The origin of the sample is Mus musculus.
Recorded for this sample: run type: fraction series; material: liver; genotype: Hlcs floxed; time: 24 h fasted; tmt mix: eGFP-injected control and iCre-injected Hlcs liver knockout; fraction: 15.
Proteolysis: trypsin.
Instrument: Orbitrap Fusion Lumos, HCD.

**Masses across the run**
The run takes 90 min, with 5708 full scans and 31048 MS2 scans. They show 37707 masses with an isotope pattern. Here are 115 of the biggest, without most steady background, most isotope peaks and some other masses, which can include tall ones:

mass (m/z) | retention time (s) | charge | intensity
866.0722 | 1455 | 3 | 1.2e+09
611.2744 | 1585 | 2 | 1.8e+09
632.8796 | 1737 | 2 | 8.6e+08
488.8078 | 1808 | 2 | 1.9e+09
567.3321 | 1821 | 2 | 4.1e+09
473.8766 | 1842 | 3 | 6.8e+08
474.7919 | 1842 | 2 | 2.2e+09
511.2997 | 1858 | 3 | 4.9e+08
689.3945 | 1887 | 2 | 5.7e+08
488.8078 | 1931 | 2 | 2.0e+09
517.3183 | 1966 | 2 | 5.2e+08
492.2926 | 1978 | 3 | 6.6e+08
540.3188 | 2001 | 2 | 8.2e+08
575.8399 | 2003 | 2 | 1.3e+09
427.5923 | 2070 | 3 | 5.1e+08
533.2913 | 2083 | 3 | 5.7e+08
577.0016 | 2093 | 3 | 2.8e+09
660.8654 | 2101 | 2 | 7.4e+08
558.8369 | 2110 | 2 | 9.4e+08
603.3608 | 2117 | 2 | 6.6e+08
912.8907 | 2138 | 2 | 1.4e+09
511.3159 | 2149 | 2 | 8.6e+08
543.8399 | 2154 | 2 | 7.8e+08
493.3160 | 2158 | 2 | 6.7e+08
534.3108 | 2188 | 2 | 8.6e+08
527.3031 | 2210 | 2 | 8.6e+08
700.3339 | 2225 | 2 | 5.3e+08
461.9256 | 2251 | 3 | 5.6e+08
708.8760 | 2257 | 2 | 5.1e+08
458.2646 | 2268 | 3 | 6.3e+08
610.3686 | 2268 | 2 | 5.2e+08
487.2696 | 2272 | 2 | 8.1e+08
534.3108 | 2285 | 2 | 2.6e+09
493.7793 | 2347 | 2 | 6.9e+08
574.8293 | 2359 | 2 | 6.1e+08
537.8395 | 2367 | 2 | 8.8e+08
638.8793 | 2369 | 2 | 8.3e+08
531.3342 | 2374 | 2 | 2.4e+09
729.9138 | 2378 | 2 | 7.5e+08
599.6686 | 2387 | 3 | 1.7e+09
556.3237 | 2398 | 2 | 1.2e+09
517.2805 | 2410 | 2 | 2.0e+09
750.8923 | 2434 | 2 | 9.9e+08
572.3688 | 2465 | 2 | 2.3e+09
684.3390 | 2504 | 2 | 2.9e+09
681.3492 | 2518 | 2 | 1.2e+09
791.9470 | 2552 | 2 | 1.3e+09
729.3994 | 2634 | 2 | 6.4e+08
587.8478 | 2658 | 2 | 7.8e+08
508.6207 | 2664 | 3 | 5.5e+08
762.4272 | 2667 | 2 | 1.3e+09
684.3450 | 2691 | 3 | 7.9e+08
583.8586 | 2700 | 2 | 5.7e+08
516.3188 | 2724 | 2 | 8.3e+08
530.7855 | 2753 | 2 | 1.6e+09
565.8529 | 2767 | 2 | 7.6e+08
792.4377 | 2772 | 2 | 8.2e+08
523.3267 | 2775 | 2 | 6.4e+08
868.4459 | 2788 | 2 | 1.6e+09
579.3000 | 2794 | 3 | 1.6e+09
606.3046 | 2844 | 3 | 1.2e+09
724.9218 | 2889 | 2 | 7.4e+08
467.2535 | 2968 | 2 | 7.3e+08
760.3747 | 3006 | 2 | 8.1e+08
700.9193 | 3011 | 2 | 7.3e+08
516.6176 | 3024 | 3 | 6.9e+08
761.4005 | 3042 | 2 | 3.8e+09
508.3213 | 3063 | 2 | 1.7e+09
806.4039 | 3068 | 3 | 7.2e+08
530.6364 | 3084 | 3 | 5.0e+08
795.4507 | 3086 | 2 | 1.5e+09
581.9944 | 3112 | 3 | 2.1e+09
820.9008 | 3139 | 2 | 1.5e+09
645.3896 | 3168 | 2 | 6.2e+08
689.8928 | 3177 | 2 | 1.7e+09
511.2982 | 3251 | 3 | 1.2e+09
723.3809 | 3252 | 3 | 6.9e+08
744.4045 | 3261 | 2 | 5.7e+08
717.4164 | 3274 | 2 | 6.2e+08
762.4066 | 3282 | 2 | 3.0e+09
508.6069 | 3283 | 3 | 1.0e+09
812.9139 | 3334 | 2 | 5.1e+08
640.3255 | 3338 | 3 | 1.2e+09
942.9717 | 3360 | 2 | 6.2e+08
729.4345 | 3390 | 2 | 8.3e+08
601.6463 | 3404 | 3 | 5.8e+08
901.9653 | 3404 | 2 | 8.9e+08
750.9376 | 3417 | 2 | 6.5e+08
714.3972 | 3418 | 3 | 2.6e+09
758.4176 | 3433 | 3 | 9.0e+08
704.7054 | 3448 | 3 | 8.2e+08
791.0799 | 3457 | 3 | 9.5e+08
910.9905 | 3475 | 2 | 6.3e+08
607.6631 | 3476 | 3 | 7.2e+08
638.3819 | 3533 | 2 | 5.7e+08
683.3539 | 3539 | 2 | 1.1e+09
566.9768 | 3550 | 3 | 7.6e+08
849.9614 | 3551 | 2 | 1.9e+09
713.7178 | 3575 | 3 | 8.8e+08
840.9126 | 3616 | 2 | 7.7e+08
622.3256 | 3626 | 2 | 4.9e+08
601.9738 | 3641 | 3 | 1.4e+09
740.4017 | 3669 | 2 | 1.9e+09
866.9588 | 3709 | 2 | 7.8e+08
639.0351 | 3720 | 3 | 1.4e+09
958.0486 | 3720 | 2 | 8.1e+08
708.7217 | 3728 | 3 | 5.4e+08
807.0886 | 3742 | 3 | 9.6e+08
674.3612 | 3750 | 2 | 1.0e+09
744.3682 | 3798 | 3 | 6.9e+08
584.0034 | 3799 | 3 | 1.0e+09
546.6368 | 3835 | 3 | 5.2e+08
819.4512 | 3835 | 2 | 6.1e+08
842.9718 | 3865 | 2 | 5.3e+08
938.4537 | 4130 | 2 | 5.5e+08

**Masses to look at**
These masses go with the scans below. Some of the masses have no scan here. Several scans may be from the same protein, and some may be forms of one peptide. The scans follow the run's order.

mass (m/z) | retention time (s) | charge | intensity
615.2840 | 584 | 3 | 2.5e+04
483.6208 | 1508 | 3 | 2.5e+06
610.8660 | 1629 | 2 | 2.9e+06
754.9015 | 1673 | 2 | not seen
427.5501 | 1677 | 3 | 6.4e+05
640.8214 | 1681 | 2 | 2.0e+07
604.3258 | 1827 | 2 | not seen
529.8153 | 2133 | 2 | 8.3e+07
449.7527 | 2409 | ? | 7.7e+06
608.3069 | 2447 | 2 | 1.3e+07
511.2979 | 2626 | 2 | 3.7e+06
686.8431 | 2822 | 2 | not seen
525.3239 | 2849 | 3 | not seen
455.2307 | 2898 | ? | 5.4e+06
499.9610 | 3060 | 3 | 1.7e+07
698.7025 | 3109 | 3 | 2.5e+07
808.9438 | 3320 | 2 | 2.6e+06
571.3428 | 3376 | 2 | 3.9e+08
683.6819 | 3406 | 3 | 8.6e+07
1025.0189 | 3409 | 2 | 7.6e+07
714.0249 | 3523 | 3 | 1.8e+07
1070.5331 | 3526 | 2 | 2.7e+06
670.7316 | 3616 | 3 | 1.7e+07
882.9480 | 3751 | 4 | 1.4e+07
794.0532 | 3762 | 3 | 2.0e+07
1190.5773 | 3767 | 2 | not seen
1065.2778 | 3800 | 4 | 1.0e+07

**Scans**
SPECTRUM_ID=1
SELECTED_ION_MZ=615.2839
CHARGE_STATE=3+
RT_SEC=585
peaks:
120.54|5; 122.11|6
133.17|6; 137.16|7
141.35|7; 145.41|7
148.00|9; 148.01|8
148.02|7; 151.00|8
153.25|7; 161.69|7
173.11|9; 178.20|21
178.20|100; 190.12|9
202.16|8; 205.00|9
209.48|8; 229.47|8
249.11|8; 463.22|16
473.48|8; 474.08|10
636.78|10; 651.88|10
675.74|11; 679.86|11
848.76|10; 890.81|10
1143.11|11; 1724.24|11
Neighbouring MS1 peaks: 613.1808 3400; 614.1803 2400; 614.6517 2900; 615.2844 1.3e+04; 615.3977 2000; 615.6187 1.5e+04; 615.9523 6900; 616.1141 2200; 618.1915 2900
Top candidate: no peptide assigned

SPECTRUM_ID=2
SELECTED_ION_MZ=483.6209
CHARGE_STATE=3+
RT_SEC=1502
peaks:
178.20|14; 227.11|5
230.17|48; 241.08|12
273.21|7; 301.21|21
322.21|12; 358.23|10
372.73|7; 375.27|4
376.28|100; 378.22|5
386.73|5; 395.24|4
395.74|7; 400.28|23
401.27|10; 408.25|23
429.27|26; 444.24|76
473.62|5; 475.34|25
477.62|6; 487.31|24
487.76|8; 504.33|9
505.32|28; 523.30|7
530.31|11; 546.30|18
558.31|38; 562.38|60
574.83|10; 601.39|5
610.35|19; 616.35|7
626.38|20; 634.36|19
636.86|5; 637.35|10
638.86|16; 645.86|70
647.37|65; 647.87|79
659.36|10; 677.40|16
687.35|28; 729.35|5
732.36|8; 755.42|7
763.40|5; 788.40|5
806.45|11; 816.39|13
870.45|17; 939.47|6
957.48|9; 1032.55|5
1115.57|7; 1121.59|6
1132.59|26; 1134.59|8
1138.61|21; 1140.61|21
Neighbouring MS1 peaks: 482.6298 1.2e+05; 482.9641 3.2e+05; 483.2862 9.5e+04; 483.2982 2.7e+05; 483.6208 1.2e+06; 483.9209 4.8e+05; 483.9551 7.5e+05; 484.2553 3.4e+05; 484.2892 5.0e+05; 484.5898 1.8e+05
Top candidate: [TMT6plex]-AVSREDSVK[TMT6plex] [firm]
Source protein: Heterogeneous nuclear ribonucleoprotein A3 (Hnrnpa3, Q8BG05)
Labelled peaks: 376.28 = y1, 475.34 = y2, 562.38 = y3, 677.40 = y4, 806.45 = y5, 574.83 = y8++, 301.21 = b1, 400.28 = b2, 487.31 = b3, 322.21 = b4++, 386.73 = b5++, 444.24 = b6++, 487.76 = b7++, 1032.55 = y7-NH3, 626.38 = b4-NH3, 755.42 = b5-NH3, 378.22 = b5-NH3++, 870.45 = b6-NH3, 957.48 = b7-NH3, 273.21 = a1, 477.62 = precursor-H2O+++, 230.17 = intact tag

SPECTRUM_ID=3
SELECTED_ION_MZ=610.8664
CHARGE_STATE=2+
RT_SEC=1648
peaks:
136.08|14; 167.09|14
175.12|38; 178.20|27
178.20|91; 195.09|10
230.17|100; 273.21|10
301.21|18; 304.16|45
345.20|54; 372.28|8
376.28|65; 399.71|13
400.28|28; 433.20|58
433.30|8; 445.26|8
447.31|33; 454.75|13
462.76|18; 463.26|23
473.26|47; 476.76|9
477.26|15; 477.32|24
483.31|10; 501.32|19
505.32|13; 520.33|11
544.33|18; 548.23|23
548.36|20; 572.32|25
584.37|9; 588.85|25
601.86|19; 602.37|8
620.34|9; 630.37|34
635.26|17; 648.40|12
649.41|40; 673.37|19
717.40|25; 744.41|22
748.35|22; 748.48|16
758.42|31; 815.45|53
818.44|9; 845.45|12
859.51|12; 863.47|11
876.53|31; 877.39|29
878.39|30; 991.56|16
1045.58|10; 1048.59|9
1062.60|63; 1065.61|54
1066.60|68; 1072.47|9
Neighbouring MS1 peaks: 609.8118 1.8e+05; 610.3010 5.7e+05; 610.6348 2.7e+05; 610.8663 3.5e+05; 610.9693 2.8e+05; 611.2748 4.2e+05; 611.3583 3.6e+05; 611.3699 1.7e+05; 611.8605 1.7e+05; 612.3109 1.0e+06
Top candidate: [TMT6plex]-N[Deamidated]QVTATK[TMT6plex] [firm]
Source protein: Dihydrolipoyl dehydrogenase, mitochondrial (Dld, O08749)
Labelled peaks: 376.28 = y1, 477.32 = y2, 548.36 = y3, 649.41 = y4, 748.48 = y5, 876.53 = y6, 345.20 = b1, 473.26 = b2, 572.32 = b3, 673.37 = b4, 744.41 = b5, 845.45 = b6, 859.51 = y6-NH3, 445.26 = a2, 544.33 = a3, 601.86 = precursor-H2O++, 230.17 = intact tag

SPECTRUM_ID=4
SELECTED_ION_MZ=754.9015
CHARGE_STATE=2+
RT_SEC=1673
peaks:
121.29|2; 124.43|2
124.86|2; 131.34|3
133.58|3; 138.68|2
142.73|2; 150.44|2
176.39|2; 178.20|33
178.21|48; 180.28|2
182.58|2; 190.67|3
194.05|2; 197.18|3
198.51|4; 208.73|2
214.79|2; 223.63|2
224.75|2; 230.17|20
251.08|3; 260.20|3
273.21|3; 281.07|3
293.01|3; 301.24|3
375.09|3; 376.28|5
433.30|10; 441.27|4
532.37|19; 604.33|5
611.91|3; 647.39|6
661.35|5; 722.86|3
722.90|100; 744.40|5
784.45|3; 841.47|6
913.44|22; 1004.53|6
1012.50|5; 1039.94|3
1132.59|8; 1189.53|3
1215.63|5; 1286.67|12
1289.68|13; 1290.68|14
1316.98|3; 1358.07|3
Top candidate: [TMT6plex]-M[Oxidation]GAYGHDVGK[TMT6plex] [good]
Source protein: Kynureninase (Kynu, Q9CXF0)
Labelled peaks: 376.28 = y1, 433.30 = y2, 532.37 = y3, 647.39 = y4, 784.45 = y5, 841.47 = y6, 1004.53 = y7, 1132.59 = y9, 441.27 = b3-CH4SO, 604.33 = b4-CH4SO, 661.35 = b5-CH4SO, 913.44 = b7-CH4SO, 1012.50 = b8-CH4SO, 722.90 = precursor-CH4SO++, 230.17 = intact tag

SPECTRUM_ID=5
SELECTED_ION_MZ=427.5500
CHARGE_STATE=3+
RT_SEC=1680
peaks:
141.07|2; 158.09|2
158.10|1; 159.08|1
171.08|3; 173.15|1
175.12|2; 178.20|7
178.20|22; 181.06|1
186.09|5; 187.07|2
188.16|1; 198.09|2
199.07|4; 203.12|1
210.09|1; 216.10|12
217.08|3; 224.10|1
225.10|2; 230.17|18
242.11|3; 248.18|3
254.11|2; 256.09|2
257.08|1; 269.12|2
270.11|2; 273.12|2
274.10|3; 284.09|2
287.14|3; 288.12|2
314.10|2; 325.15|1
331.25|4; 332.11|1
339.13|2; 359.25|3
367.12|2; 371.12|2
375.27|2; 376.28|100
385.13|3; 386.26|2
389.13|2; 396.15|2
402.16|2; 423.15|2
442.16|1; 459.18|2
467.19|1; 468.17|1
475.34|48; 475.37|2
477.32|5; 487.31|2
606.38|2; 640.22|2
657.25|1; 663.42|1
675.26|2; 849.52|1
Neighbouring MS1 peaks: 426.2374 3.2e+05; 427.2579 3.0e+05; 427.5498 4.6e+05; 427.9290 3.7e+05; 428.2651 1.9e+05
Top candidate: TNADTDGMVK[TMT6plex] [firm]
Source protein: Dihydrolipoyl dehydrogenase, mitochondrial (Dld, O08749)
Labelled peaks: 376.28 = y1, 475.34 = y2, 606.38 = y3, 216.10 = b2, 287.14 = b3, 402.16 = b4, 675.26 = b7, 359.25 = y1-NH3, 198.09 = b2-H2O, 199.07 = b2-NH3, 269.12 = b3-H2O, 270.11 = b3-NH3, 385.13 = b4-NH3, 657.25 = b7-H2O, 158.09 = internal-NA-CO, 159.08 = internal-AD-CO, 186.09 = internal-NA, 187.07 = internal-AD, 217.08 = internal-DT, 256.09 = internal-TDG-H2O, 274.10 = internal-TDG, 288.12 = internal-ADT, 314.10 = internal-DTD-H2O, 332.11 = internal-DTD, 389.13 = internal-DTDG, 230.17 = intact tag

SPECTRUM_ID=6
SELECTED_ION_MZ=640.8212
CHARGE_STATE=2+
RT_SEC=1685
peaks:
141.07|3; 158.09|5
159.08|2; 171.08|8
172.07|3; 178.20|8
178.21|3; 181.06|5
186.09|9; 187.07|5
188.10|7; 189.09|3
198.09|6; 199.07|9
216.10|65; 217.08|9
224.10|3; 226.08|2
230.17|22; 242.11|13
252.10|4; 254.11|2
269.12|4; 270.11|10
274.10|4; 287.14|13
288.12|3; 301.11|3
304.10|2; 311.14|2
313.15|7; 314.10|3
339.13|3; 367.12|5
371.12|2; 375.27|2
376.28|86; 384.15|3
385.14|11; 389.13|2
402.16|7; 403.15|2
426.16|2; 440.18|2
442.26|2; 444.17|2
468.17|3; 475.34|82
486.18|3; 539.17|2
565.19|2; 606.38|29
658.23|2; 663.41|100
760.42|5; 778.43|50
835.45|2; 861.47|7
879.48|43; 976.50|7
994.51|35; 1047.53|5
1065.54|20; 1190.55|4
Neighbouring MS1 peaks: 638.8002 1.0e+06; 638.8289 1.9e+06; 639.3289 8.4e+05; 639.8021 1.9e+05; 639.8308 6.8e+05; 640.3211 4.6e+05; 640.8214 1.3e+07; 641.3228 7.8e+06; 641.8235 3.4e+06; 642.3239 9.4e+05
The same neutral mass as scan 5, in a different charge state and at about the same time. The peaks in common include scan 5's b2, b3, b4, y1, y2 and y3.
Top candidate: TNADTDGMVK[TMT6plex] [firm]
Source protein: Dihydrolipoyl dehydrogenase, mitochondrial (Dld, O08749)
Labelled peaks: 376.28 = y1, 475.34 = y2, 606.38 = y3, 663.41 = y4, 778.43 = y5, 879.48 = y6, 994.51 = y7, 1065.54 = y8, 216.10 = b2, 287.14 = b3, 402.16 = b4, 760.42 = y5-H2O, 861.47 = y6-H2O, 976.50 = y7-H2O, 1047.53 = y8-H2O, 198.09 = b2-H2O, 199.07 = b2-NH3, 269.12 = b3-H2O, 270.11 = b3-NH3, 384.15 = b4-H2O, 385.14 = b4-NH3, 486.18 = b5-NH3, 658.23 = b7-NH3, 188.10 = a2, 158.09 = internal-NA-CO, 159.08 = internal-AD-CO, 186.09 = internal-NA, 187.07 = internal-AD, 189.09 = internal-DT-CO, 217.08 = internal-DT, 274.10 = internal-TDG, 288.12 = internal-ADT, 301.11 = internal-NAD, 304.10 = internal-DGM, 389.13 = internal-DTDG, 403.15 = internal-ADTD, 230.17 = intact tag

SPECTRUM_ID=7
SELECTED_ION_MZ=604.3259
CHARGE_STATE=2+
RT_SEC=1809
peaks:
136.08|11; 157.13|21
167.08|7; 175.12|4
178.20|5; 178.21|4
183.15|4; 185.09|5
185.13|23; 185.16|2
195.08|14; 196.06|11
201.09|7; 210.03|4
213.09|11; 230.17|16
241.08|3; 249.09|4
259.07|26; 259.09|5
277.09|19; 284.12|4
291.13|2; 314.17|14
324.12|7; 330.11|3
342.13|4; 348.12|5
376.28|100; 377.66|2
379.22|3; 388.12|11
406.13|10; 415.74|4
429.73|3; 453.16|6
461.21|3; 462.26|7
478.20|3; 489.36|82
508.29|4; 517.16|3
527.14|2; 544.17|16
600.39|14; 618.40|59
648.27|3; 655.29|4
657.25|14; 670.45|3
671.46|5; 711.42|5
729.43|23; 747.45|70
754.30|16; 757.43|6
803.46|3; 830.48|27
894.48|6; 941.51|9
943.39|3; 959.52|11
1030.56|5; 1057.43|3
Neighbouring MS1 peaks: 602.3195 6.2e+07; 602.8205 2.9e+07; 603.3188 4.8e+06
Top candidate: LAEM[Oxidation]EEIK[TMT6plex] [firm]
Source protein: Early endosome antigen 1 (Eea1, Q8BL66)
Labelled peaks: 376.28 = y1, 489.36 = y2, 618.40 = y3, 747.45 = y4, 894.48 = y5, 185.13 = b2, 314.17 = b3, 461.21 = b4, 600.39 = y3-H2O, 729.43 = y4-H2O, 830.48 = y5-CH4SO, 959.52 = y6-CH4SO, 1030.56 = y7-CH4SO, 655.29 = b6-CH4SO, 157.13 = a2, 201.09 = internal-AE, 241.08 = internal-EE-H2O, 249.09 = internal-EM[Oxidation]-CO, 259.07 = internal-EM[Oxidation]-H2O, 259.09 = internal-EE, 277.09 = internal-EM[Oxidation], 330.11 = internal-AEM[Oxidation]-H2O, 348.12 = internal-AEM[Oxidation], 388.12 = internal-EM[Oxidation]E-H2O, 406.13 = internal-EM[Oxidation]E, 230.17 = intact tag

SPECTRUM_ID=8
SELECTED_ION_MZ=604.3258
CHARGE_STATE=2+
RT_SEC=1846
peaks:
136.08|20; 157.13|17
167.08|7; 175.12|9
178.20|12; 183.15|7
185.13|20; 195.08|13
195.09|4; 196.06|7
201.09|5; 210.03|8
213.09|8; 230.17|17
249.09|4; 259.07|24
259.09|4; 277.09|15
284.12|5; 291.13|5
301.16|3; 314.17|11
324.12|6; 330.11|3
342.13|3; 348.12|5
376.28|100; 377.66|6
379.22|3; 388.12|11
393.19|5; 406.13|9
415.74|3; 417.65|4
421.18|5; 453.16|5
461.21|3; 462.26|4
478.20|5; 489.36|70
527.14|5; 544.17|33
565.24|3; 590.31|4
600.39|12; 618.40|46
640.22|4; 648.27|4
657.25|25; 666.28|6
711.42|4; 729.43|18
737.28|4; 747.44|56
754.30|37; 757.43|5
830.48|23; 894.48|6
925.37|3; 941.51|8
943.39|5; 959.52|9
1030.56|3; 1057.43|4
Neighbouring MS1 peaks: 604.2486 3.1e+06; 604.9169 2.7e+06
Same precursor as scan 7. Recurring here: scan 7's b2, b3, b4, y1, y2, y3, y4 and y5.
Top candidate: LAEM[Oxidation]EEIK[TMT6plex] [firm]
Source protein: Early endosome antigen 1 (Eea1, Q8BL66)
Labelled peaks: 376.28 = y1, 489.36 = y2, 618.40 = y3, 747.44 = y4, 894.48 = y5, 185.13 = b2, 314.17 = b3, 461.21 = b4, 600.39 = y3-H2O, 729.43 = y4-H2O, 830.48 = y5-CH4SO, 959.52 = y6-CH4SO, 1030.56 = y7-CH4SO, 157.13 = a2, 201.09 = internal-AE, 249.09 = internal-EM[Oxidation]-CO, 259.07 = internal-EM[Oxidation]-H2O, 259.09 = internal-EE, 277.09 = internal-EM[Oxidation], 330.11 = internal-AEM[Oxidation]-H2O, 348.12 = internal-AEM[Oxidation], 388.12 = internal-EM[Oxidation]E-H2O, 406.13 = internal-EM[Oxidation]E, 230.17 = intact tag

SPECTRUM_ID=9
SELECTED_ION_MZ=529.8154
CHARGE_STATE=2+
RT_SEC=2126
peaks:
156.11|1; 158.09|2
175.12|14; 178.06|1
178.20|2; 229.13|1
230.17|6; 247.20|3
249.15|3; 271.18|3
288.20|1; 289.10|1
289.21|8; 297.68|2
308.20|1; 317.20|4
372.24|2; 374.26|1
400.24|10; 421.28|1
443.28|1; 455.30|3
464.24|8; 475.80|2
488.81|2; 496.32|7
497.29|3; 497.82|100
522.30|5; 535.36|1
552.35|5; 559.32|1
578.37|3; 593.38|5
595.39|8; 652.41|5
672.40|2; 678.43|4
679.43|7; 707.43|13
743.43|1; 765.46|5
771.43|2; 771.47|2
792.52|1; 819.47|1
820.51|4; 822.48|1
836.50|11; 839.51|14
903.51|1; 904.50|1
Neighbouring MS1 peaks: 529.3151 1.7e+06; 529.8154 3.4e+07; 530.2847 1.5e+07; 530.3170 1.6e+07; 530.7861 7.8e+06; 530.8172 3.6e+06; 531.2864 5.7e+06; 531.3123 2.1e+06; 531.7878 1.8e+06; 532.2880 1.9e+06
Top candidate: [TMT6plex]-M[Oxidation]SPLPLR [good]
Source protein: Histone deacetylase complex subunit SAP25 (Sap25, Q1EHW4)
Labelled peaks: 175.12 = y1, 288.20 = y2, 595.39 = y5, 464.24 = b2, 771.43 = b5, 158.09 = y1-NH3, 271.18 = y2-NH3, 578.37 = y5-NH3, 400.24 = b2-CH4SO, 497.29 = b3-CH4SO, 707.43 = b5-CH4SO, 820.51 = b6-CH4SO, 743.43 = a5, 497.82 = precursor-CH4SO++, 230.17 = intact tag

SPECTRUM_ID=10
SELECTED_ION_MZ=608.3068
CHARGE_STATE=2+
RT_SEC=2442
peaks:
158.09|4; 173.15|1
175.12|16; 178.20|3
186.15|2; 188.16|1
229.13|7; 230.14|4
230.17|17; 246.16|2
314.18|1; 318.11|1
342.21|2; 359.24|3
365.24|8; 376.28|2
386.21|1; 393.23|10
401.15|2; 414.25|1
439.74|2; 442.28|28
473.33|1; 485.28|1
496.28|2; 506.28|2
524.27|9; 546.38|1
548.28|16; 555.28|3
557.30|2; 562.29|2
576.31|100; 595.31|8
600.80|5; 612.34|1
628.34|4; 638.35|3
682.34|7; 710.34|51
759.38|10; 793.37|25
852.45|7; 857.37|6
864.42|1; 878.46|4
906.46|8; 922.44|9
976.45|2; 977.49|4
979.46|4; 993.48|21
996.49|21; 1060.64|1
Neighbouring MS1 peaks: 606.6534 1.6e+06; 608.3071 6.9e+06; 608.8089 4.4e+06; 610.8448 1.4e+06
Top candidate: [TMT6plex]-YMADM[Oxidation]IAR [firm]
Source protein: Carboxymethylenebutenolidase homolog (Cmbl, Q8R1G2)
Labelled peaks: 175.12 = y1, 246.16 = y2, 359.24 = y3, 506.28 = y4, 393.23 = b1, 524.27 = b2, 595.31 = b3, 710.34 = b4, 857.37 = b5, 158.09 = y1-NH3, 229.13 = y2-NH3, 342.21 = y3-NH3, 442.28 = y4-CH4SO, 557.30 = y5-CH4SO, 628.34 = y6-CH4SO, 759.38 = y7-CH4SO, 793.37 = b5-CH4SO, 906.46 = b6-CH4SO, 977.49 = b7-CH4SO, 365.24 = a1, 496.28 = a2, 682.34 = a4, 576.31 = precursor-CH4SO++, 318.11 = internal-MAD, 230.17 = intact tag

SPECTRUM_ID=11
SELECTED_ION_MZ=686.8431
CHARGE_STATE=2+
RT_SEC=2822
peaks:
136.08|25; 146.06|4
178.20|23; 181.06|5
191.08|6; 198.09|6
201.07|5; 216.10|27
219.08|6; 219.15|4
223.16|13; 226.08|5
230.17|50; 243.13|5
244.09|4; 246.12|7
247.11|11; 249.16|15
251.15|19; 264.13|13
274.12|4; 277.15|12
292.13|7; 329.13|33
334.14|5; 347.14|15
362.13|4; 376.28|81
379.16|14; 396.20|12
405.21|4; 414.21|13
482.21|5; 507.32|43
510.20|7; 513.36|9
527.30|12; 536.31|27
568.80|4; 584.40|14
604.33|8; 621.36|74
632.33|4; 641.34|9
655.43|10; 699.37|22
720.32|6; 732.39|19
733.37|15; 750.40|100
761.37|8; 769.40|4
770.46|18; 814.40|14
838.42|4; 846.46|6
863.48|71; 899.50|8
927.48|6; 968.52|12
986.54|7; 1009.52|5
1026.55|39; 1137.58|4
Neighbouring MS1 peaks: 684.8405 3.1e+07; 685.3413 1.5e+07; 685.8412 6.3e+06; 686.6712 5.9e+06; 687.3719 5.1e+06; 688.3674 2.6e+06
Top candidate: MSQYLENMK[TMT6plex] [firm]
Source protein: NADH-cytochrome b5 reductase 3 (Cyb5r3, Q9DCN2)
Labelled peaks: 376.28 = y1, 507.32 = y2, 621.36 = y3, 750.40 = y4, 863.48 = y5, 1026.55 = y6, 219.08 = b2, 347.14 = b3, 510.20 = b4, 604.33 = y3-NH3, 732.39 = y4-H2O, 733.37 = y4-NH3, 846.46 = y5-NH3, 1009.52 = y6-NH3, 1137.58 = y7-NH3, 568.80 = y7-H2O++, 201.07 = b2-H2O, 329.13 = b3-H2O, 191.08 = a2, 482.21 = a4, 198.09 = internal-SQ-H2O, 216.10 = internal-SQ, 226.08 = internal-EN-H2O, 243.13 = internal-LE, 244.09 = internal-EN, 249.16 = internal-YL-CO, 264.13 = internal-QY-CO, 277.15 = internal-YL, 292.13 = internal-QY, 379.16 = internal-SQY, 405.21 = internal-QYL, 136.08 = imm(Y), 230.17 = intact tag

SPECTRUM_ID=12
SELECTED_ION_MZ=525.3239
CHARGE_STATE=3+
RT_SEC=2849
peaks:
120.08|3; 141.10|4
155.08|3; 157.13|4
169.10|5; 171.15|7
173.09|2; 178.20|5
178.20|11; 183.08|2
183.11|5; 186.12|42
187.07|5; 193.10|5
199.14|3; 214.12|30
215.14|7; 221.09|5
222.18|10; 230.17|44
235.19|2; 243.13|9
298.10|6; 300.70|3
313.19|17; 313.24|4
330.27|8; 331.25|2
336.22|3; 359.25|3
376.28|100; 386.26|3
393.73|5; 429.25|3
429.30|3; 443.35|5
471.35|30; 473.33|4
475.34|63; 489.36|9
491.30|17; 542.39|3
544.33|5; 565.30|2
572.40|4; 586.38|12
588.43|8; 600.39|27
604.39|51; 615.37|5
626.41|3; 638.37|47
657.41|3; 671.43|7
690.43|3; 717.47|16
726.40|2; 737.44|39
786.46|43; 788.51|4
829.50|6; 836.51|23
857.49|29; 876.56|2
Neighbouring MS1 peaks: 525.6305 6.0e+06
Top candidate: K[TMT6plex]LEADALEVK[TMT6plex] [good]
Source protein: Early endosome antigen 1 (Eea1, Q8BL66)
Labelled peaks: 376.28 = y1, 475.34 = y2, 604.39 = y3, 717.47 = y4, 788.51 = y5, 471.35 = b2, 600.39 = b3, 300.70 = b3++, 671.43 = b4, 336.22 = b4++, 786.46 = b5, 393.73 = b5++, 857.49 = b6, 429.25 = b6++, 359.25 = y1-NH3, 586.38 = y3-H2O, 330.27 = a1, 443.35 = a2, 572.40 = a3, 829.50 = a6, 187.07 = internal-AD, 215.14 = internal-LE-CO, 243.13 = internal-LE, 230.17 = intact tag

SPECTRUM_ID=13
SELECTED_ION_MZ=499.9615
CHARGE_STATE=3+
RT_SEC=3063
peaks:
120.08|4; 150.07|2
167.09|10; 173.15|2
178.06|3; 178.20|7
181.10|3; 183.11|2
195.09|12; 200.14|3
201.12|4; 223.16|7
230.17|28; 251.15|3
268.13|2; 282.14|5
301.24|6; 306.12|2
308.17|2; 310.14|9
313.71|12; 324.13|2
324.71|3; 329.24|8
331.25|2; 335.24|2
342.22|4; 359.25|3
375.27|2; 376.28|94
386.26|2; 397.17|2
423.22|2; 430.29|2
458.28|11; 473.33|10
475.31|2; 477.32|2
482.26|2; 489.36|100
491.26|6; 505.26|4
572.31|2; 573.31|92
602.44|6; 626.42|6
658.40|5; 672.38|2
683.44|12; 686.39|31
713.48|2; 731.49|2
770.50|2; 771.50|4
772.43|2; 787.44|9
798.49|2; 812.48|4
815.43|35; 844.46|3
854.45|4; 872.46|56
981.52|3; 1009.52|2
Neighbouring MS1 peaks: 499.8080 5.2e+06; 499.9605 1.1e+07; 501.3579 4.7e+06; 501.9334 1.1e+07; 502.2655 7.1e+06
Top candidate: [TMT6plex]-VEDLEGHIK[TMT6plex] [firm]
Source protein: Early endosome antigen 1 (Eea1, Q8BL66)
Labelled peaks: 376.28 = y1, 489.36 = y2, 626.42 = y3, 313.71 = y3++, 683.44 = y4, 342.22 = y4++, 812.48 = y5, 329.24 = b1, 458.28 = b2, 573.31 = b3, 686.39 = b4, 815.43 = b5, 872.46 = b6, 1009.52 = b7, 505.26 = b7++, 359.25 = y1-NH3, 854.45 = b6-H2O, 301.24 = a1, 430.29 = a2, 658.40 = a4, 787.44 = a5, 844.46 = a6, 981.52 = a7, 167.09 = internal-GH-CO, 195.09 = internal-GH, 223.16 = internal-HI-CO, 251.15 = internal-HI, 306.12 = internal-EGH-H2O, 308.17 = internal-GHI, 324.13 = internal-EGH, 230.17 = intact tag

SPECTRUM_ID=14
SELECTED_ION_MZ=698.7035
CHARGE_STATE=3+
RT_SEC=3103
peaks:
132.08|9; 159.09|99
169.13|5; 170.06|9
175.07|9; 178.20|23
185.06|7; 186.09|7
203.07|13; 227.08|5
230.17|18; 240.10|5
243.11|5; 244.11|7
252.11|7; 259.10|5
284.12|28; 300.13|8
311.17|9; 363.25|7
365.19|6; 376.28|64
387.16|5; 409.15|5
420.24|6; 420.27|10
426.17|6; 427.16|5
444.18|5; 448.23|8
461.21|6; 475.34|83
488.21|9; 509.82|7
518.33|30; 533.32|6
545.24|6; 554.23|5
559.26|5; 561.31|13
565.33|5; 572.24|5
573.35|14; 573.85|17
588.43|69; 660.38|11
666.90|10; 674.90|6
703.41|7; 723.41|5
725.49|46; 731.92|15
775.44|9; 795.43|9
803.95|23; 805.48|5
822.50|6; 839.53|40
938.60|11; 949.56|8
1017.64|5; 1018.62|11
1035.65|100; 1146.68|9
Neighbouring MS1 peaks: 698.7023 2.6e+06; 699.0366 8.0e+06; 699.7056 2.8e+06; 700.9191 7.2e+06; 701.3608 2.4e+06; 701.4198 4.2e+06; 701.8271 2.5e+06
Top candidate: DSVWGSGGGQQPVNHLVK[TMT6plex] [firm]
Source protein: Programmed cell death protein 4 (Pdcd4, Q61823)
Labelled peaks: 376.28 = y1, 475.34 = y2, 588.43 = y3, 725.49 = y4, 363.25 = y4++, 839.53 = y5, 420.27 = y5++, 938.60 = y6, 1035.65 = y7, 518.33 = y7++, 674.90 = y10++, 703.41 = y11++, 731.92 = y12++, 775.44 = y13++, 803.95 = y14++, 203.07 = b2, 488.21 = b4, 545.24 = b5, 822.50 = y5-NH3, 1018.62 = y7-NH3, 509.82 = y7-NH3++, 1146.68 = y8-NH3, 573.85 = y8-NH3++, 723.41 = y12-NH3++, 795.43 = y14-NH3++, 185.06 = b2-H2O, 284.12 = b3-H2O, 175.07 = a2, 186.09 = internal-GQ, 243.11 = internal-GGQ, 244.11 = internal-WG, 252.11 = internal-NH, 259.10 = internal-GSGG, 300.13 = internal-GGGQ, 311.17 = internal-PVN, 365.19 = internal-NHL, 448.23 = internal-PVNH, 561.31 = internal-PVNHL, 660.38 = internal-PVNHLV, 159.09 = imm(W), 230.17 = intact tag

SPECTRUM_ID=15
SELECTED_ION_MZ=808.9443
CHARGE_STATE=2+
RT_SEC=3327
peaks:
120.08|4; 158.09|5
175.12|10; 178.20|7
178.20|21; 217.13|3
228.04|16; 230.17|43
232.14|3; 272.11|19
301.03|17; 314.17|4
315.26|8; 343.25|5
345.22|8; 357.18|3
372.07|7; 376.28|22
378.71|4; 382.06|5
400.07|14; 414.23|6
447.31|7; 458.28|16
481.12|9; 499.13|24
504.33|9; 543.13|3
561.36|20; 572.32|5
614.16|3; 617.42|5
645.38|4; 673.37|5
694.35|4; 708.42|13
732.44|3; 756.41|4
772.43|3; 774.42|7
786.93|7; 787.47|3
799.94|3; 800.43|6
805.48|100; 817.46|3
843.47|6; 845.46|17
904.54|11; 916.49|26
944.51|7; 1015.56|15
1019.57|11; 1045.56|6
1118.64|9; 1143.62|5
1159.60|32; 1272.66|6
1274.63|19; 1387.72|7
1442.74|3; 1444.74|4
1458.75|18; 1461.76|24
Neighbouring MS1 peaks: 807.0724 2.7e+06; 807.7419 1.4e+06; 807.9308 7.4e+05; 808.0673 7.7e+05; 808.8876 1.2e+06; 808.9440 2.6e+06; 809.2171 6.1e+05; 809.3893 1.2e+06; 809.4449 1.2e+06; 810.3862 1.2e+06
Top candidate: [TMT6plex]-LDNTTAAVQELGR [firm]
Source protein: Early endosome antigen 1 (Eea1, Q8BL66)
Labelled peaks: 175.12 = y1, 232.14 = y2, 345.22 = y3, 772.43 = y7, 843.47 = y8, 944.51 = y9, 1045.56 = y10, 1159.60 = y11, 1274.63 = y12, 343.25 = b1, 458.28 = b2, 572.32 = b3, 673.37 = b4, 774.42 = b5, 845.46 = b6, 916.49 = b7, 1015.56 = b8, 1143.62 = b9, 1272.66 = b10, 158.09 = y1-NH3, 756.41 = b5-H2O, 315.26 = a1, 645.38 = a4, 817.46 = a6, 799.94 = precursor-H2O++, 800.43 = precursor-NH3++, 357.18 = internal-VQE, 230.17 = intact tag

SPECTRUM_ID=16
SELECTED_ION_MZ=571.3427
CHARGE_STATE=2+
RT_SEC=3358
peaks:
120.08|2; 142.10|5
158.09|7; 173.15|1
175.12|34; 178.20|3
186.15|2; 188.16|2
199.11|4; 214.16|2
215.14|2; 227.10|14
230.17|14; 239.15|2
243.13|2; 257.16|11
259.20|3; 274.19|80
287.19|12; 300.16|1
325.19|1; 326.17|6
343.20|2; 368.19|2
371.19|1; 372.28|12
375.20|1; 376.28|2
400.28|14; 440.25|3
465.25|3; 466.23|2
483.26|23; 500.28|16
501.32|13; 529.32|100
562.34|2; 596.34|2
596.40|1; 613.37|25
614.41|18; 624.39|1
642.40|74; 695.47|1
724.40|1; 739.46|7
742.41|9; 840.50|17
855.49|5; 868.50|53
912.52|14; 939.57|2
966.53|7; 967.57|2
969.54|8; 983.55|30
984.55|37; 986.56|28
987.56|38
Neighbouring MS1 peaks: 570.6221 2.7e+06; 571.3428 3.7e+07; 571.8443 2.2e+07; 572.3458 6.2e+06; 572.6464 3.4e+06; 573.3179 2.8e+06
Top candidate: [TMT6plex]-GIEIPEVR [firm]
Source protein: Dihydrolipoyl dehydrogenase, mitochondrial (Dld, O08749)
Labelled peaks: 175.12 = y1, 274.19 = y2, 500.28 = y4, 613.37 = y5, 742.41 = y6, 855.49 = y7, 287.19 = b1, 400.28 = b2, 529.32 = b3, 642.40 = b4, 739.46 = b5, 868.50 = b6, 967.57 = b7, 158.09 = y1-NH3, 257.16 = y2-NH3, 483.26 = y4-NH3, 596.34 = y5-NH3, 724.40 = y6-H2O, 624.39 = b4-H2O, 259.20 = a1, 372.28 = a2, 501.32 = a3, 614.41 = a4, 840.50 = a6, 939.57 = a7, 562.34 = precursor-H2O++, 199.11 = internal-PE-CO, 215.14 = internal-IE-CO, 227.10 = internal-PE, 243.13 = internal-IE, 326.17 = internal-PEV, 230.17 = intact tag

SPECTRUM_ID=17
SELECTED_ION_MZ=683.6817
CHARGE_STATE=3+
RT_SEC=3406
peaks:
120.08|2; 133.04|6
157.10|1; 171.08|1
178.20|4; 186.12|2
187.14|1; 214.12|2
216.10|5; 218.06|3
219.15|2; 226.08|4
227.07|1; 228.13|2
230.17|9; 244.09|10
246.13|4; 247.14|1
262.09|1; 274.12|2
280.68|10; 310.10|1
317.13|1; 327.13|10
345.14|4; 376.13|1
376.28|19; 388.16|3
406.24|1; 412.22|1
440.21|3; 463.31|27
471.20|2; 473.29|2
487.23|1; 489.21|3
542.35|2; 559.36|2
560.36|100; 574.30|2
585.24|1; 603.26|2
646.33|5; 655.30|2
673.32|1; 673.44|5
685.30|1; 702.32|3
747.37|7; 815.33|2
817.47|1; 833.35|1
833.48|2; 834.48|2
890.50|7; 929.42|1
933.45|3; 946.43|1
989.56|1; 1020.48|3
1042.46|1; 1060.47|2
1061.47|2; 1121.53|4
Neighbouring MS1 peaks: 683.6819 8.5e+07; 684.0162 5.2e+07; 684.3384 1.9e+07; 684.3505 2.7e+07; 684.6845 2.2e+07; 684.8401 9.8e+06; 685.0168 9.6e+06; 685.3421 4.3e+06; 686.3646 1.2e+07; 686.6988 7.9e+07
Top candidate: NETLGGTC[Carbamidomethyl]LNVGC[Carbamidomethyl]IPSK[TMT6plex] [firm]
Source protein: Dihydrolipoyl dehydrogenase, mitochondrial (Dld, O08749)
Labelled peaks: 376.28 = y1, 463.31 = y2, 560.36 = y3, 280.68 = y3++, 673.44 = y4, 833.48 = y5, 890.50 = y6, 989.56 = y7, 244.09 = b2, 345.14 = b3, 673.32 = b7, 833.35 = b8, 946.43 = b9, 1060.47 = b10, 542.35 = y3-H2O, 226.08 = b2-H2O, 227.07 = b2-NH3, 327.13 = b3-H2O, 440.21 = b4-H2O, 655.30 = b7-H2O, 815.33 = b8-H2O, 1042.46 = b10-H2O, 216.10 = a2, 157.10 = internal-VG, 186.12 = internal-NV-CO, 214.12 = internal-NV, 218.06 = internal-GC[Carbamidomethyl], 228.13 = internal-LN, 246.13 = internal-C[Carbamidomethyl]L-CO, 262.09 = internal-TC[Carbamidomethyl], 274.12 = internal-C[Carbamidomethyl]L, 317.13 = internal-VGC[Carbamidomethyl], 376.13 = internal-GGTC[Carbamidomethyl], 388.16 = internal-C[Carbamidomethyl]LN, 487.23 = internal-C[Carbamidomethyl]LNV, 489.21 = internal-TC[Carbamidomethyl]LN, 133.04 = imm(C(cam)), 230.17 = intact tag, 834.48 = y5 M+1, 1061.47 = b10 M+1

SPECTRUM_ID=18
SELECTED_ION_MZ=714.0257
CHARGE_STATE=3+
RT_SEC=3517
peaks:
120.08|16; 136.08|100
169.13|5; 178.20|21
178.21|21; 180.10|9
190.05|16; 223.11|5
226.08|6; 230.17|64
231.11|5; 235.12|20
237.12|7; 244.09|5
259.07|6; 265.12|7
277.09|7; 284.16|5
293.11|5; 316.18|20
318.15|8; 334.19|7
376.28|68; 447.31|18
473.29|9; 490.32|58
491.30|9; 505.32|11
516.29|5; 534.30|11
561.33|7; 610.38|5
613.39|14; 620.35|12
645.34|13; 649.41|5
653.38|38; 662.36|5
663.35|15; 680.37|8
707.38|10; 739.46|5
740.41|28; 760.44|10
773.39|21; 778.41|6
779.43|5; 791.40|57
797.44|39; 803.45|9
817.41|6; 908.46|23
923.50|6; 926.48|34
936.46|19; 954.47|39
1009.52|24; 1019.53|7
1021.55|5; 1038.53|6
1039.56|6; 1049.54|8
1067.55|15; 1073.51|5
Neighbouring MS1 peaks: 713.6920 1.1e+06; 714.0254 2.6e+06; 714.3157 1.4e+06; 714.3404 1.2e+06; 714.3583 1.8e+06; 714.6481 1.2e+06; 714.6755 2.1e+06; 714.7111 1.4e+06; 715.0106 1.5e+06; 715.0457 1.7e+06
Top candidate: HPVSLEQYLM[Oxidation]EGSYNK[TMT6plex] [firm]
Source protein: 26S proteasome non-ATPase regulatory subunit 8 (Psmd8, Q9CX56)
Labelled peaks: 376.28 = y1, 490.32 = y2, 653.38 = y3, 740.41 = y4, 797.44 = y5, 926.48 = y6, 1073.51 = y7, 235.12 = b2, 334.19 = b3, 534.30 = b5, 663.35 = b6, 791.40 = b7, 954.47 = b8, 1067.55 = b9, 473.29 = y2-NH3, 779.43 = y5-H2O, 908.46 = y6-H2O, 1009.52 = y7-CH4SO, 316.18 = b3-H2O, 516.29 = b5-H2O, 645.34 = b6-H2O, 773.39 = b7-H2O, 936.46 = b8-H2O, 1049.54 = b9-H2O, 1039.56 = a9, 259.07 = internal-M[Oxidation]E-H2O, 277.09 = internal-M[Oxidation]E, 284.16 = internal-PVS, 136.08 = imm(Y), 230.17 = intact tag

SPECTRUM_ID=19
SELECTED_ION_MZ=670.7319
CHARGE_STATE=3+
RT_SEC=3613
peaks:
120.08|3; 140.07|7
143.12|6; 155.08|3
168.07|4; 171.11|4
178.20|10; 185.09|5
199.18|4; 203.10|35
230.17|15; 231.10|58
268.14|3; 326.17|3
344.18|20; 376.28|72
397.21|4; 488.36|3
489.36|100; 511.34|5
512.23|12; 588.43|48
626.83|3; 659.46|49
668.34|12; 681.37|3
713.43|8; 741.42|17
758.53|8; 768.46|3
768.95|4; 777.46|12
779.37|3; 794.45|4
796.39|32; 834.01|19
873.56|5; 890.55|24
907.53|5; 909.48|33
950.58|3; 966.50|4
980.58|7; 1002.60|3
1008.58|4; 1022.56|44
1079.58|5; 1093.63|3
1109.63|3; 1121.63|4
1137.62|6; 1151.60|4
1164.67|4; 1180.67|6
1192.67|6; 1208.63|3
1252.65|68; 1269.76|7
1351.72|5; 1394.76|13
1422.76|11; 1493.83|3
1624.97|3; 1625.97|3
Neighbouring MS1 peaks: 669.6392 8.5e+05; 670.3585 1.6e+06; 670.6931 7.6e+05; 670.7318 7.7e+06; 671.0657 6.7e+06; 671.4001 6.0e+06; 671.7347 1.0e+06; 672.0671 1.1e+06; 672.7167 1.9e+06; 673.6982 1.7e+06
Top candidate: TELLQRPGIEDVAVLK[TMT6plex] [firm]
Source protein: Early endosome antigen 1 (Eea1, Q8BL66)
Labelled peaks: 376.28 = y1, 489.36 = y2, 588.43 = y3, 659.46 = y4, 758.53 = y5, 873.56 = y6, 1002.60 = y7, 1269.76 = y10, 713.43 = y11++, 777.46 = y12++, 834.01 = y13++, 890.55 = y14++, 231.10 = b2, 344.18 = b3, 741.42 = b6, 1008.58 = b9, 1137.62 = b10, 1252.65 = b11, 626.83 = b11++, 1351.72 = b12, 1422.76 = b13, 768.46 = y12-H2O++, 768.95 = y12-NH3++, 326.17 = b3-H2O, 203.10 = a2, 980.58 = a9, 1109.63 = a10, 1394.76 = a13, 143.12 = internal-GI-CO, 155.08 = internal-PG, 171.11 = internal-GI, 397.21 = internal-PGIE, 511.34 = internal-LLQR, 512.23 = internal-PGIED, 230.17 = intact tag

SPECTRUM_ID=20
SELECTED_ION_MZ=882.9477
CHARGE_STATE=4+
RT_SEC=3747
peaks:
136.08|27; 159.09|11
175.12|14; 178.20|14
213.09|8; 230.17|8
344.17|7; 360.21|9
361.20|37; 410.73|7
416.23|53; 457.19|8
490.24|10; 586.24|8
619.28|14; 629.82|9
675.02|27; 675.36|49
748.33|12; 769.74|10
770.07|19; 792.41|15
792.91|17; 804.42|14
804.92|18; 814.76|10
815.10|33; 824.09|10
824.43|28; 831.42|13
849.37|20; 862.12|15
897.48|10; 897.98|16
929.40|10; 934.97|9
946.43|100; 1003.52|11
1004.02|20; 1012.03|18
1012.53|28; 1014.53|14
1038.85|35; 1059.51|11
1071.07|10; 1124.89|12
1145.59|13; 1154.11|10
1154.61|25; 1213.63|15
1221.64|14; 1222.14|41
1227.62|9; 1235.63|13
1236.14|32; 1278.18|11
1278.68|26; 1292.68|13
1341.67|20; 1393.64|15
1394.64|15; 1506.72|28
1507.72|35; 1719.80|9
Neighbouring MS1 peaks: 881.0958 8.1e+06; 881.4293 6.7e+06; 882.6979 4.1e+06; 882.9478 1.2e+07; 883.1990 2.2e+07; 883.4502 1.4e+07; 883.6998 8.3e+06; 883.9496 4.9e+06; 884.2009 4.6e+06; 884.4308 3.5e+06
Top candidate: [TMT6plex]-ADFREPNAQVSRPIPDIGGGYIPTEEEWR [firm]
Source protein: OCIA domain-containing protein 1 (Ociad1, Q9CRD0)
Labelled peaks: 175.12 = y1, 361.20 = y2, 490.24 = y3, 619.28 = y4, 748.33 = y5, 849.37 = y6, 946.43 = y7, 1059.51 = y8, 1393.64 = y12, 1506.72 = y13, 416.23 = b2, 360.21 = b4++, 629.82 = b9++, 1012.03 = b16++, 675.02 = b16+++, 1154.11 = b20++, 769.74 = b20+++, 1235.63 = b21++, 824.09 = b21+++, 344.17 = y2-NH3, 929.40 = y7-NH3, 831.42 = b5-NH3, 792.41 = b12-NH3++, 897.48 = b14-NH3++, 1003.52 = b16-NH3++, 1145.59 = b20-NH3++, 213.09 = internal-PD, 457.19 = internal-PTEE, 586.24 = internal-PTEEE, 136.08 = imm(Y), 159.09 = imm(W), 230.17 = intact tag, 675.36 = b16+++ M+1, 770.07 = b20+++ M+1, 792.91 = b12-NH3++ M+1, 897.98 = b14-NH3++ M+1, 1004.02 = b16-NH3++ M+1, 1012.53 = b16++ M+1, 1154.61 = b20++ M+1, 1236.14 = b21++ M+1, 1394.64 = y12 M+1, 1507.72 = y13 M+1

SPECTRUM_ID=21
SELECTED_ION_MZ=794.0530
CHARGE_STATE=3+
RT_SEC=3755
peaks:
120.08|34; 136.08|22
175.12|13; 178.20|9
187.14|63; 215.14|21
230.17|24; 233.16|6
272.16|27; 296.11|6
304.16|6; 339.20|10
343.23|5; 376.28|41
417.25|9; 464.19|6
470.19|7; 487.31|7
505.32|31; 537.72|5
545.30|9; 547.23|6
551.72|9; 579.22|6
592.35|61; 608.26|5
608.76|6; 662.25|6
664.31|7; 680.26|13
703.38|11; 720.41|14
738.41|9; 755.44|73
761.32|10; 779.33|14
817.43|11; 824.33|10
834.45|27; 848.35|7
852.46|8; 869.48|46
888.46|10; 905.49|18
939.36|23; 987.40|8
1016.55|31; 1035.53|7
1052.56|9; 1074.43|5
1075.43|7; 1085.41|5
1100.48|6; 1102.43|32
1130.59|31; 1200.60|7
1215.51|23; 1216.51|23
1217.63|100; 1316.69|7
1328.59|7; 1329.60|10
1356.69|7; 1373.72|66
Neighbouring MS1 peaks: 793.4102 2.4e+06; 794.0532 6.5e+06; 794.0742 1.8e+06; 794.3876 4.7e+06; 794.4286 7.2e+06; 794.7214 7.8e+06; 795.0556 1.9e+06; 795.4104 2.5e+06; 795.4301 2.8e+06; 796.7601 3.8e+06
Top candidate: DPNDHTVC[Carbamidomethyl]YLLFANQSEK[TMT6plex] [firm]
Source protein: NADH-cytochrome b5 reductase 3 (Cyb5r3, Q9DCN2)
Labelled peaks: 376.28 = y1, 505.32 = y2, 592.35 = y3, 720.41 = y4, 834.45 = y5, 905.49 = y6, 1052.56 = y7, 579.22 = b5, 680.26 = b6, 779.33 = b7, 939.36 = b8, 470.19 = b8++, 1102.43 = b9, 551.72 = b9++, 1215.51 = b10, 608.26 = b10++, 1328.59 = b11, 487.31 = y2-H2O, 703.38 = y4-NH3, 817.43 = y5-NH3, 888.46 = y6-NH3, 1035.53 = y7-NH3, 662.25 = b6-H2O, 761.32 = b7-H2O, 1074.43 = a9, 464.19 = internal-PNDH, 664.31 = internal-PNDHTV, 120.08 = imm(F), 136.08 = imm(Y), 230.17 = intact tag, 608.76 = b10++ M+1, 1216.51 = b10 M+1, 1329.60 = b11 M+1

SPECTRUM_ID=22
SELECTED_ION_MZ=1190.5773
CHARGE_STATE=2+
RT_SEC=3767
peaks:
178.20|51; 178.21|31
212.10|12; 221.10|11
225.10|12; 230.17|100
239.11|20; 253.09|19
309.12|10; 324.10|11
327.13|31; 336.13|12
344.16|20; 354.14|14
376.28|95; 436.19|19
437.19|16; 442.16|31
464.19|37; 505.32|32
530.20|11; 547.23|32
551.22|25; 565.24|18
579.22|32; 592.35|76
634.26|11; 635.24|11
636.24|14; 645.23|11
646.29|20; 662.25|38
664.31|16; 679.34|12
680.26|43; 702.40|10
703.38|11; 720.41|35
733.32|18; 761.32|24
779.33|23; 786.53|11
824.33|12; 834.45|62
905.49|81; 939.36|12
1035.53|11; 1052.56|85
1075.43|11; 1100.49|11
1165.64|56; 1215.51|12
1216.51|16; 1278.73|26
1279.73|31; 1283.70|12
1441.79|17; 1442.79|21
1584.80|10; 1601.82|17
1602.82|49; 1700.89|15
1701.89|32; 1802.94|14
Same neutral mass as scan 21, in a different charge state and at about the same time. Shared peaks include that scan's b10, y1, y2, y3, y4, y5, y6 and y7.
Top candidate: DPNDHTVC[Carbamidomethyl]YLLFANQSEK[TMT6plex] [firm]
Source protein: NADH-cytochrome b5 reductase 3 (Cyb5r3, Q9DCN2)
Labelled peaks: 376.28 = y1, 505.32 = y2, 592.35 = y3, 720.41 = y4, 834.45 = y5, 905.49 = y6, 1052.56 = y7, 1165.64 = y8, 1278.73 = y9, 1441.79 = y10, 1601.82 = y11, 1700.89 = y12, 327.13 = b3, 442.16 = b4, 579.22 = b5, 680.26 = b6, 779.33 = b7, 939.36 = b8, 1215.51 = b10, 702.40 = y4-H2O, 703.38 = y4-NH3, 1035.53 = y7-NH3, 1584.80 = y11-NH3, 309.12 = b3-H2O, 662.25 = b6-H2O, 761.32 = b7-H2O, 551.22 = a5, 212.10 = internal-PN, 221.10 = internal-HT-H2O, 225.10 = internal-DH-CO, 239.11 = internal-HT, 253.09 = internal-DH, 324.10 = internal-C[Carbamidomethyl]Y, 336.13 = internal-DHT-H2O, 354.14 = internal-DHT, 437.19 = internal-C[Carbamidomethyl]YL, 464.19 = internal-PNDH, 565.24 = internal-PNDHT, 664.31 = internal-PNDHTV, 230.17 = intact tag, 1216.51 = b10 M+1, 1279.73 = y9 M+1, 1442.79 = y10 M+1

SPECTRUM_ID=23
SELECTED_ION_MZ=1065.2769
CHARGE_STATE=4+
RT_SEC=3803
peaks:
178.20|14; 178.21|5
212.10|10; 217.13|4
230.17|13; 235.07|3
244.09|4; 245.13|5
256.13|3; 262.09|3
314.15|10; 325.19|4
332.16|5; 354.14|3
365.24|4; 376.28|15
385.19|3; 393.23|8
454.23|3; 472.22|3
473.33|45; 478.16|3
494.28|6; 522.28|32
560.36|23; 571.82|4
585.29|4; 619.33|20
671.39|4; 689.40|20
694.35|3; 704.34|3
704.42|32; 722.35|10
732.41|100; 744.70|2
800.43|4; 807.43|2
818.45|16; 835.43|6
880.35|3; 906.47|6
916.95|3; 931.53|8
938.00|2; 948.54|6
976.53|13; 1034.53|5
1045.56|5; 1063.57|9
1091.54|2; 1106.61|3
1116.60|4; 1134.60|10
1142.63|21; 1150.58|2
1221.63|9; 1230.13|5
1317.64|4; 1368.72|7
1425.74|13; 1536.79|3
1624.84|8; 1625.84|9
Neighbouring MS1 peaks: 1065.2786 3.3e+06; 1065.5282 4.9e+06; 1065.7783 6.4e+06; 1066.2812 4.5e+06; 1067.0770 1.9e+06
Top candidate: [TMT6plex]-YEPIPFSASM[Oxidation]NESTPTGITDHIAQGPEPNLEESPK[TMT6plex] [firm]
Source protein: OCIA domain-containing protein 1 (Ociad1, Q9CRD0)
Labelled peaks: 376.28 = y1, 473.33 = y2, 560.36 = y3, 689.40 = y4, 818.45 = y5, 931.53 = y6, 1045.56 = y7, 1142.63 = y8, 571.82 = y8++, 1368.72 = y10, 1425.74 = y11, 1624.84 = y13, 938.00 = y15++, 1230.13 = y21++, 393.23 = b1, 522.28 = b2, 619.33 = b3, 732.41 = b4, 976.53 = b6, 1063.57 = b7, 1134.60 = b8, 1221.63 = b9, 1317.64 = b22++, 671.39 = y4-H2O, 800.43 = y5-H2O, 1536.79 = y12-NH3, 1116.60 = b8-H2O, 365.24 = a1, 494.28 = a2, 704.42 = a4, 948.54 = a6, 1106.61 = a8, 212.10 = internal-PN, 217.13 = internal-PF-CO, 235.07 = internal-SM[Oxidation], 244.09 = internal-NE, 245.13 = internal-PF, 256.13 = internal-PTG, 262.09 = internal-M[Oxidation]N, 314.15 = internal-PFS-H2O, 325.19 = internal-PNL, 332.16 = internal-PFS, 354.14 = internal-TDH, 454.23 = internal-EPNL, 478.16 = internal-SM[Oxidation]NE, 585.29 = internal-PTGITD, 230.17 = intact tag, 1625.84 = y13 M+1

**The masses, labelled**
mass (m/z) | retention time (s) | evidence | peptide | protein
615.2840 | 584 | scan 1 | unknown | -
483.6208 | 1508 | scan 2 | [TMT6plex]-AVSREDSVK[TMT6plex] | Hnrnpa3
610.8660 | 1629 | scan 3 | [TMT6plex]-N[Deamidated]QVTATK[TMT6plex] | Dld
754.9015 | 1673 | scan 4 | [TMT6plex]-M[Oxidation]GAYGHDVGK[TMT6plex] | Kynu
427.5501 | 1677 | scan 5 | TNADTDGMVK[TMT6plex] | Dld
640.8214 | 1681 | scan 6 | TNADTDGMVK[TMT6plex] | Dld
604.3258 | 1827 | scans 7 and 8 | LAEM[Oxidation]EEIK[TMT6plex] | Eea1
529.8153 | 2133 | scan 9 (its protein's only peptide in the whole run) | [TMT6plex]-M[Oxidation]SPLPLR | Sap25 (rests on one peptide)
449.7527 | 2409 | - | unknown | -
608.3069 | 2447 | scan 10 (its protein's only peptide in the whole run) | [TMT6plex]-YMADM[Oxidation]IAR | Cmbl (rests on one peptide)
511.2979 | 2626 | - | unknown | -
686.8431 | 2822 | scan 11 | MSQYLENMK[TMT6plex] | Cyb5r3
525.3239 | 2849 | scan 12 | K[TMT6plex]LEADALEVK[TMT6plex] | Eea1
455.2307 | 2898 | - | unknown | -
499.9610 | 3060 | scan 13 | [TMT6plex]-VEDLEGHIK[TMT6plex] | Eea1
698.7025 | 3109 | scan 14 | DSVWGSGGGQQPVNHLVK[TMT6plex] | Pdcd4
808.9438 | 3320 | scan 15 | [TMT6plex]-LDNTTAAVQELGR | Eea1
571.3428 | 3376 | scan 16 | [TMT6plex]-GIEIPEVR | Dld
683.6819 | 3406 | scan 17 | NETLGGTC[Carbamidomethyl]LNVGC[Carbamidomethyl]IPSK[TMT6plex] | Dld
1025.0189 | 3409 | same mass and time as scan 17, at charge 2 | NETLGGTC[Carbamidomethyl]LNVGC[Carbamidomethyl]IPSK[TMT6plex] | Dld
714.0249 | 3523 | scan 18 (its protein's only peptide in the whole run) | HPVSLEQYLM[Oxidation]EGSYNK[TMT6plex] | Psmd8 (rests on one peptide)
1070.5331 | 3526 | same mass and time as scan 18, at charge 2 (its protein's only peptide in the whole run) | HPVSLEQYLM[Oxidation]EGSYNK[TMT6plex] | Psmd8 (rests on one peptide)
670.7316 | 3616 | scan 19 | TELLQRPGIEDVAVLK[TMT6plex] | Eea1
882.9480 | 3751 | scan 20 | [TMT6plex]-ADFREPNAQVSRPIPDIGGGYIPTEEEWR | Ociad1
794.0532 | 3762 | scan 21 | DPNDHTVC[Carbamidomethyl]YLLFANQSEK[TMT6plex] | Cyb5r3
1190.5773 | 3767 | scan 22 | DPNDHTVC[Carbamidomethyl]YLLFANQSEK[TMT6plex] | Cyb5r3
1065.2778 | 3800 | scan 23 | [TMT6plex]-YEPIPFSASM[Oxidation]NESTPTGITDHIAQGPEPNLEESPK[TMT6plex] | Ociad1

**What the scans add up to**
- Scans 3, 5, 6, 16 and 17: 4 peptides of Dihydrolipoyl dehydrogenase, mitochondrial (Dld, O08749). These scans cover residues 73-89, 110-117, 160-166 and 431-440 of its 509 residues.
- Scans 7, 8, 12, 13, 15 and 19: 5 peptides of Early endosome antigen 1 (Eea1, Q8BL66). These scans cover residues 212-227, 725-743, 1126-1133 and 1320-1332 of its 1411 residues.
- Scans 11, 21 and 22: 2 peptides of NADH-cytochrome b5 reductase 3 (Cyb5r3, Q9DCN2). These scans cover residues 127-135 and 197-214 of its 301 residues.
- Scans 20 and 23: 2 peptides of OCIA domain-containing protein 1 (Ociad1, Q9CRD0). These scans cover residues 5-33 and 161-195 of its 247 residues.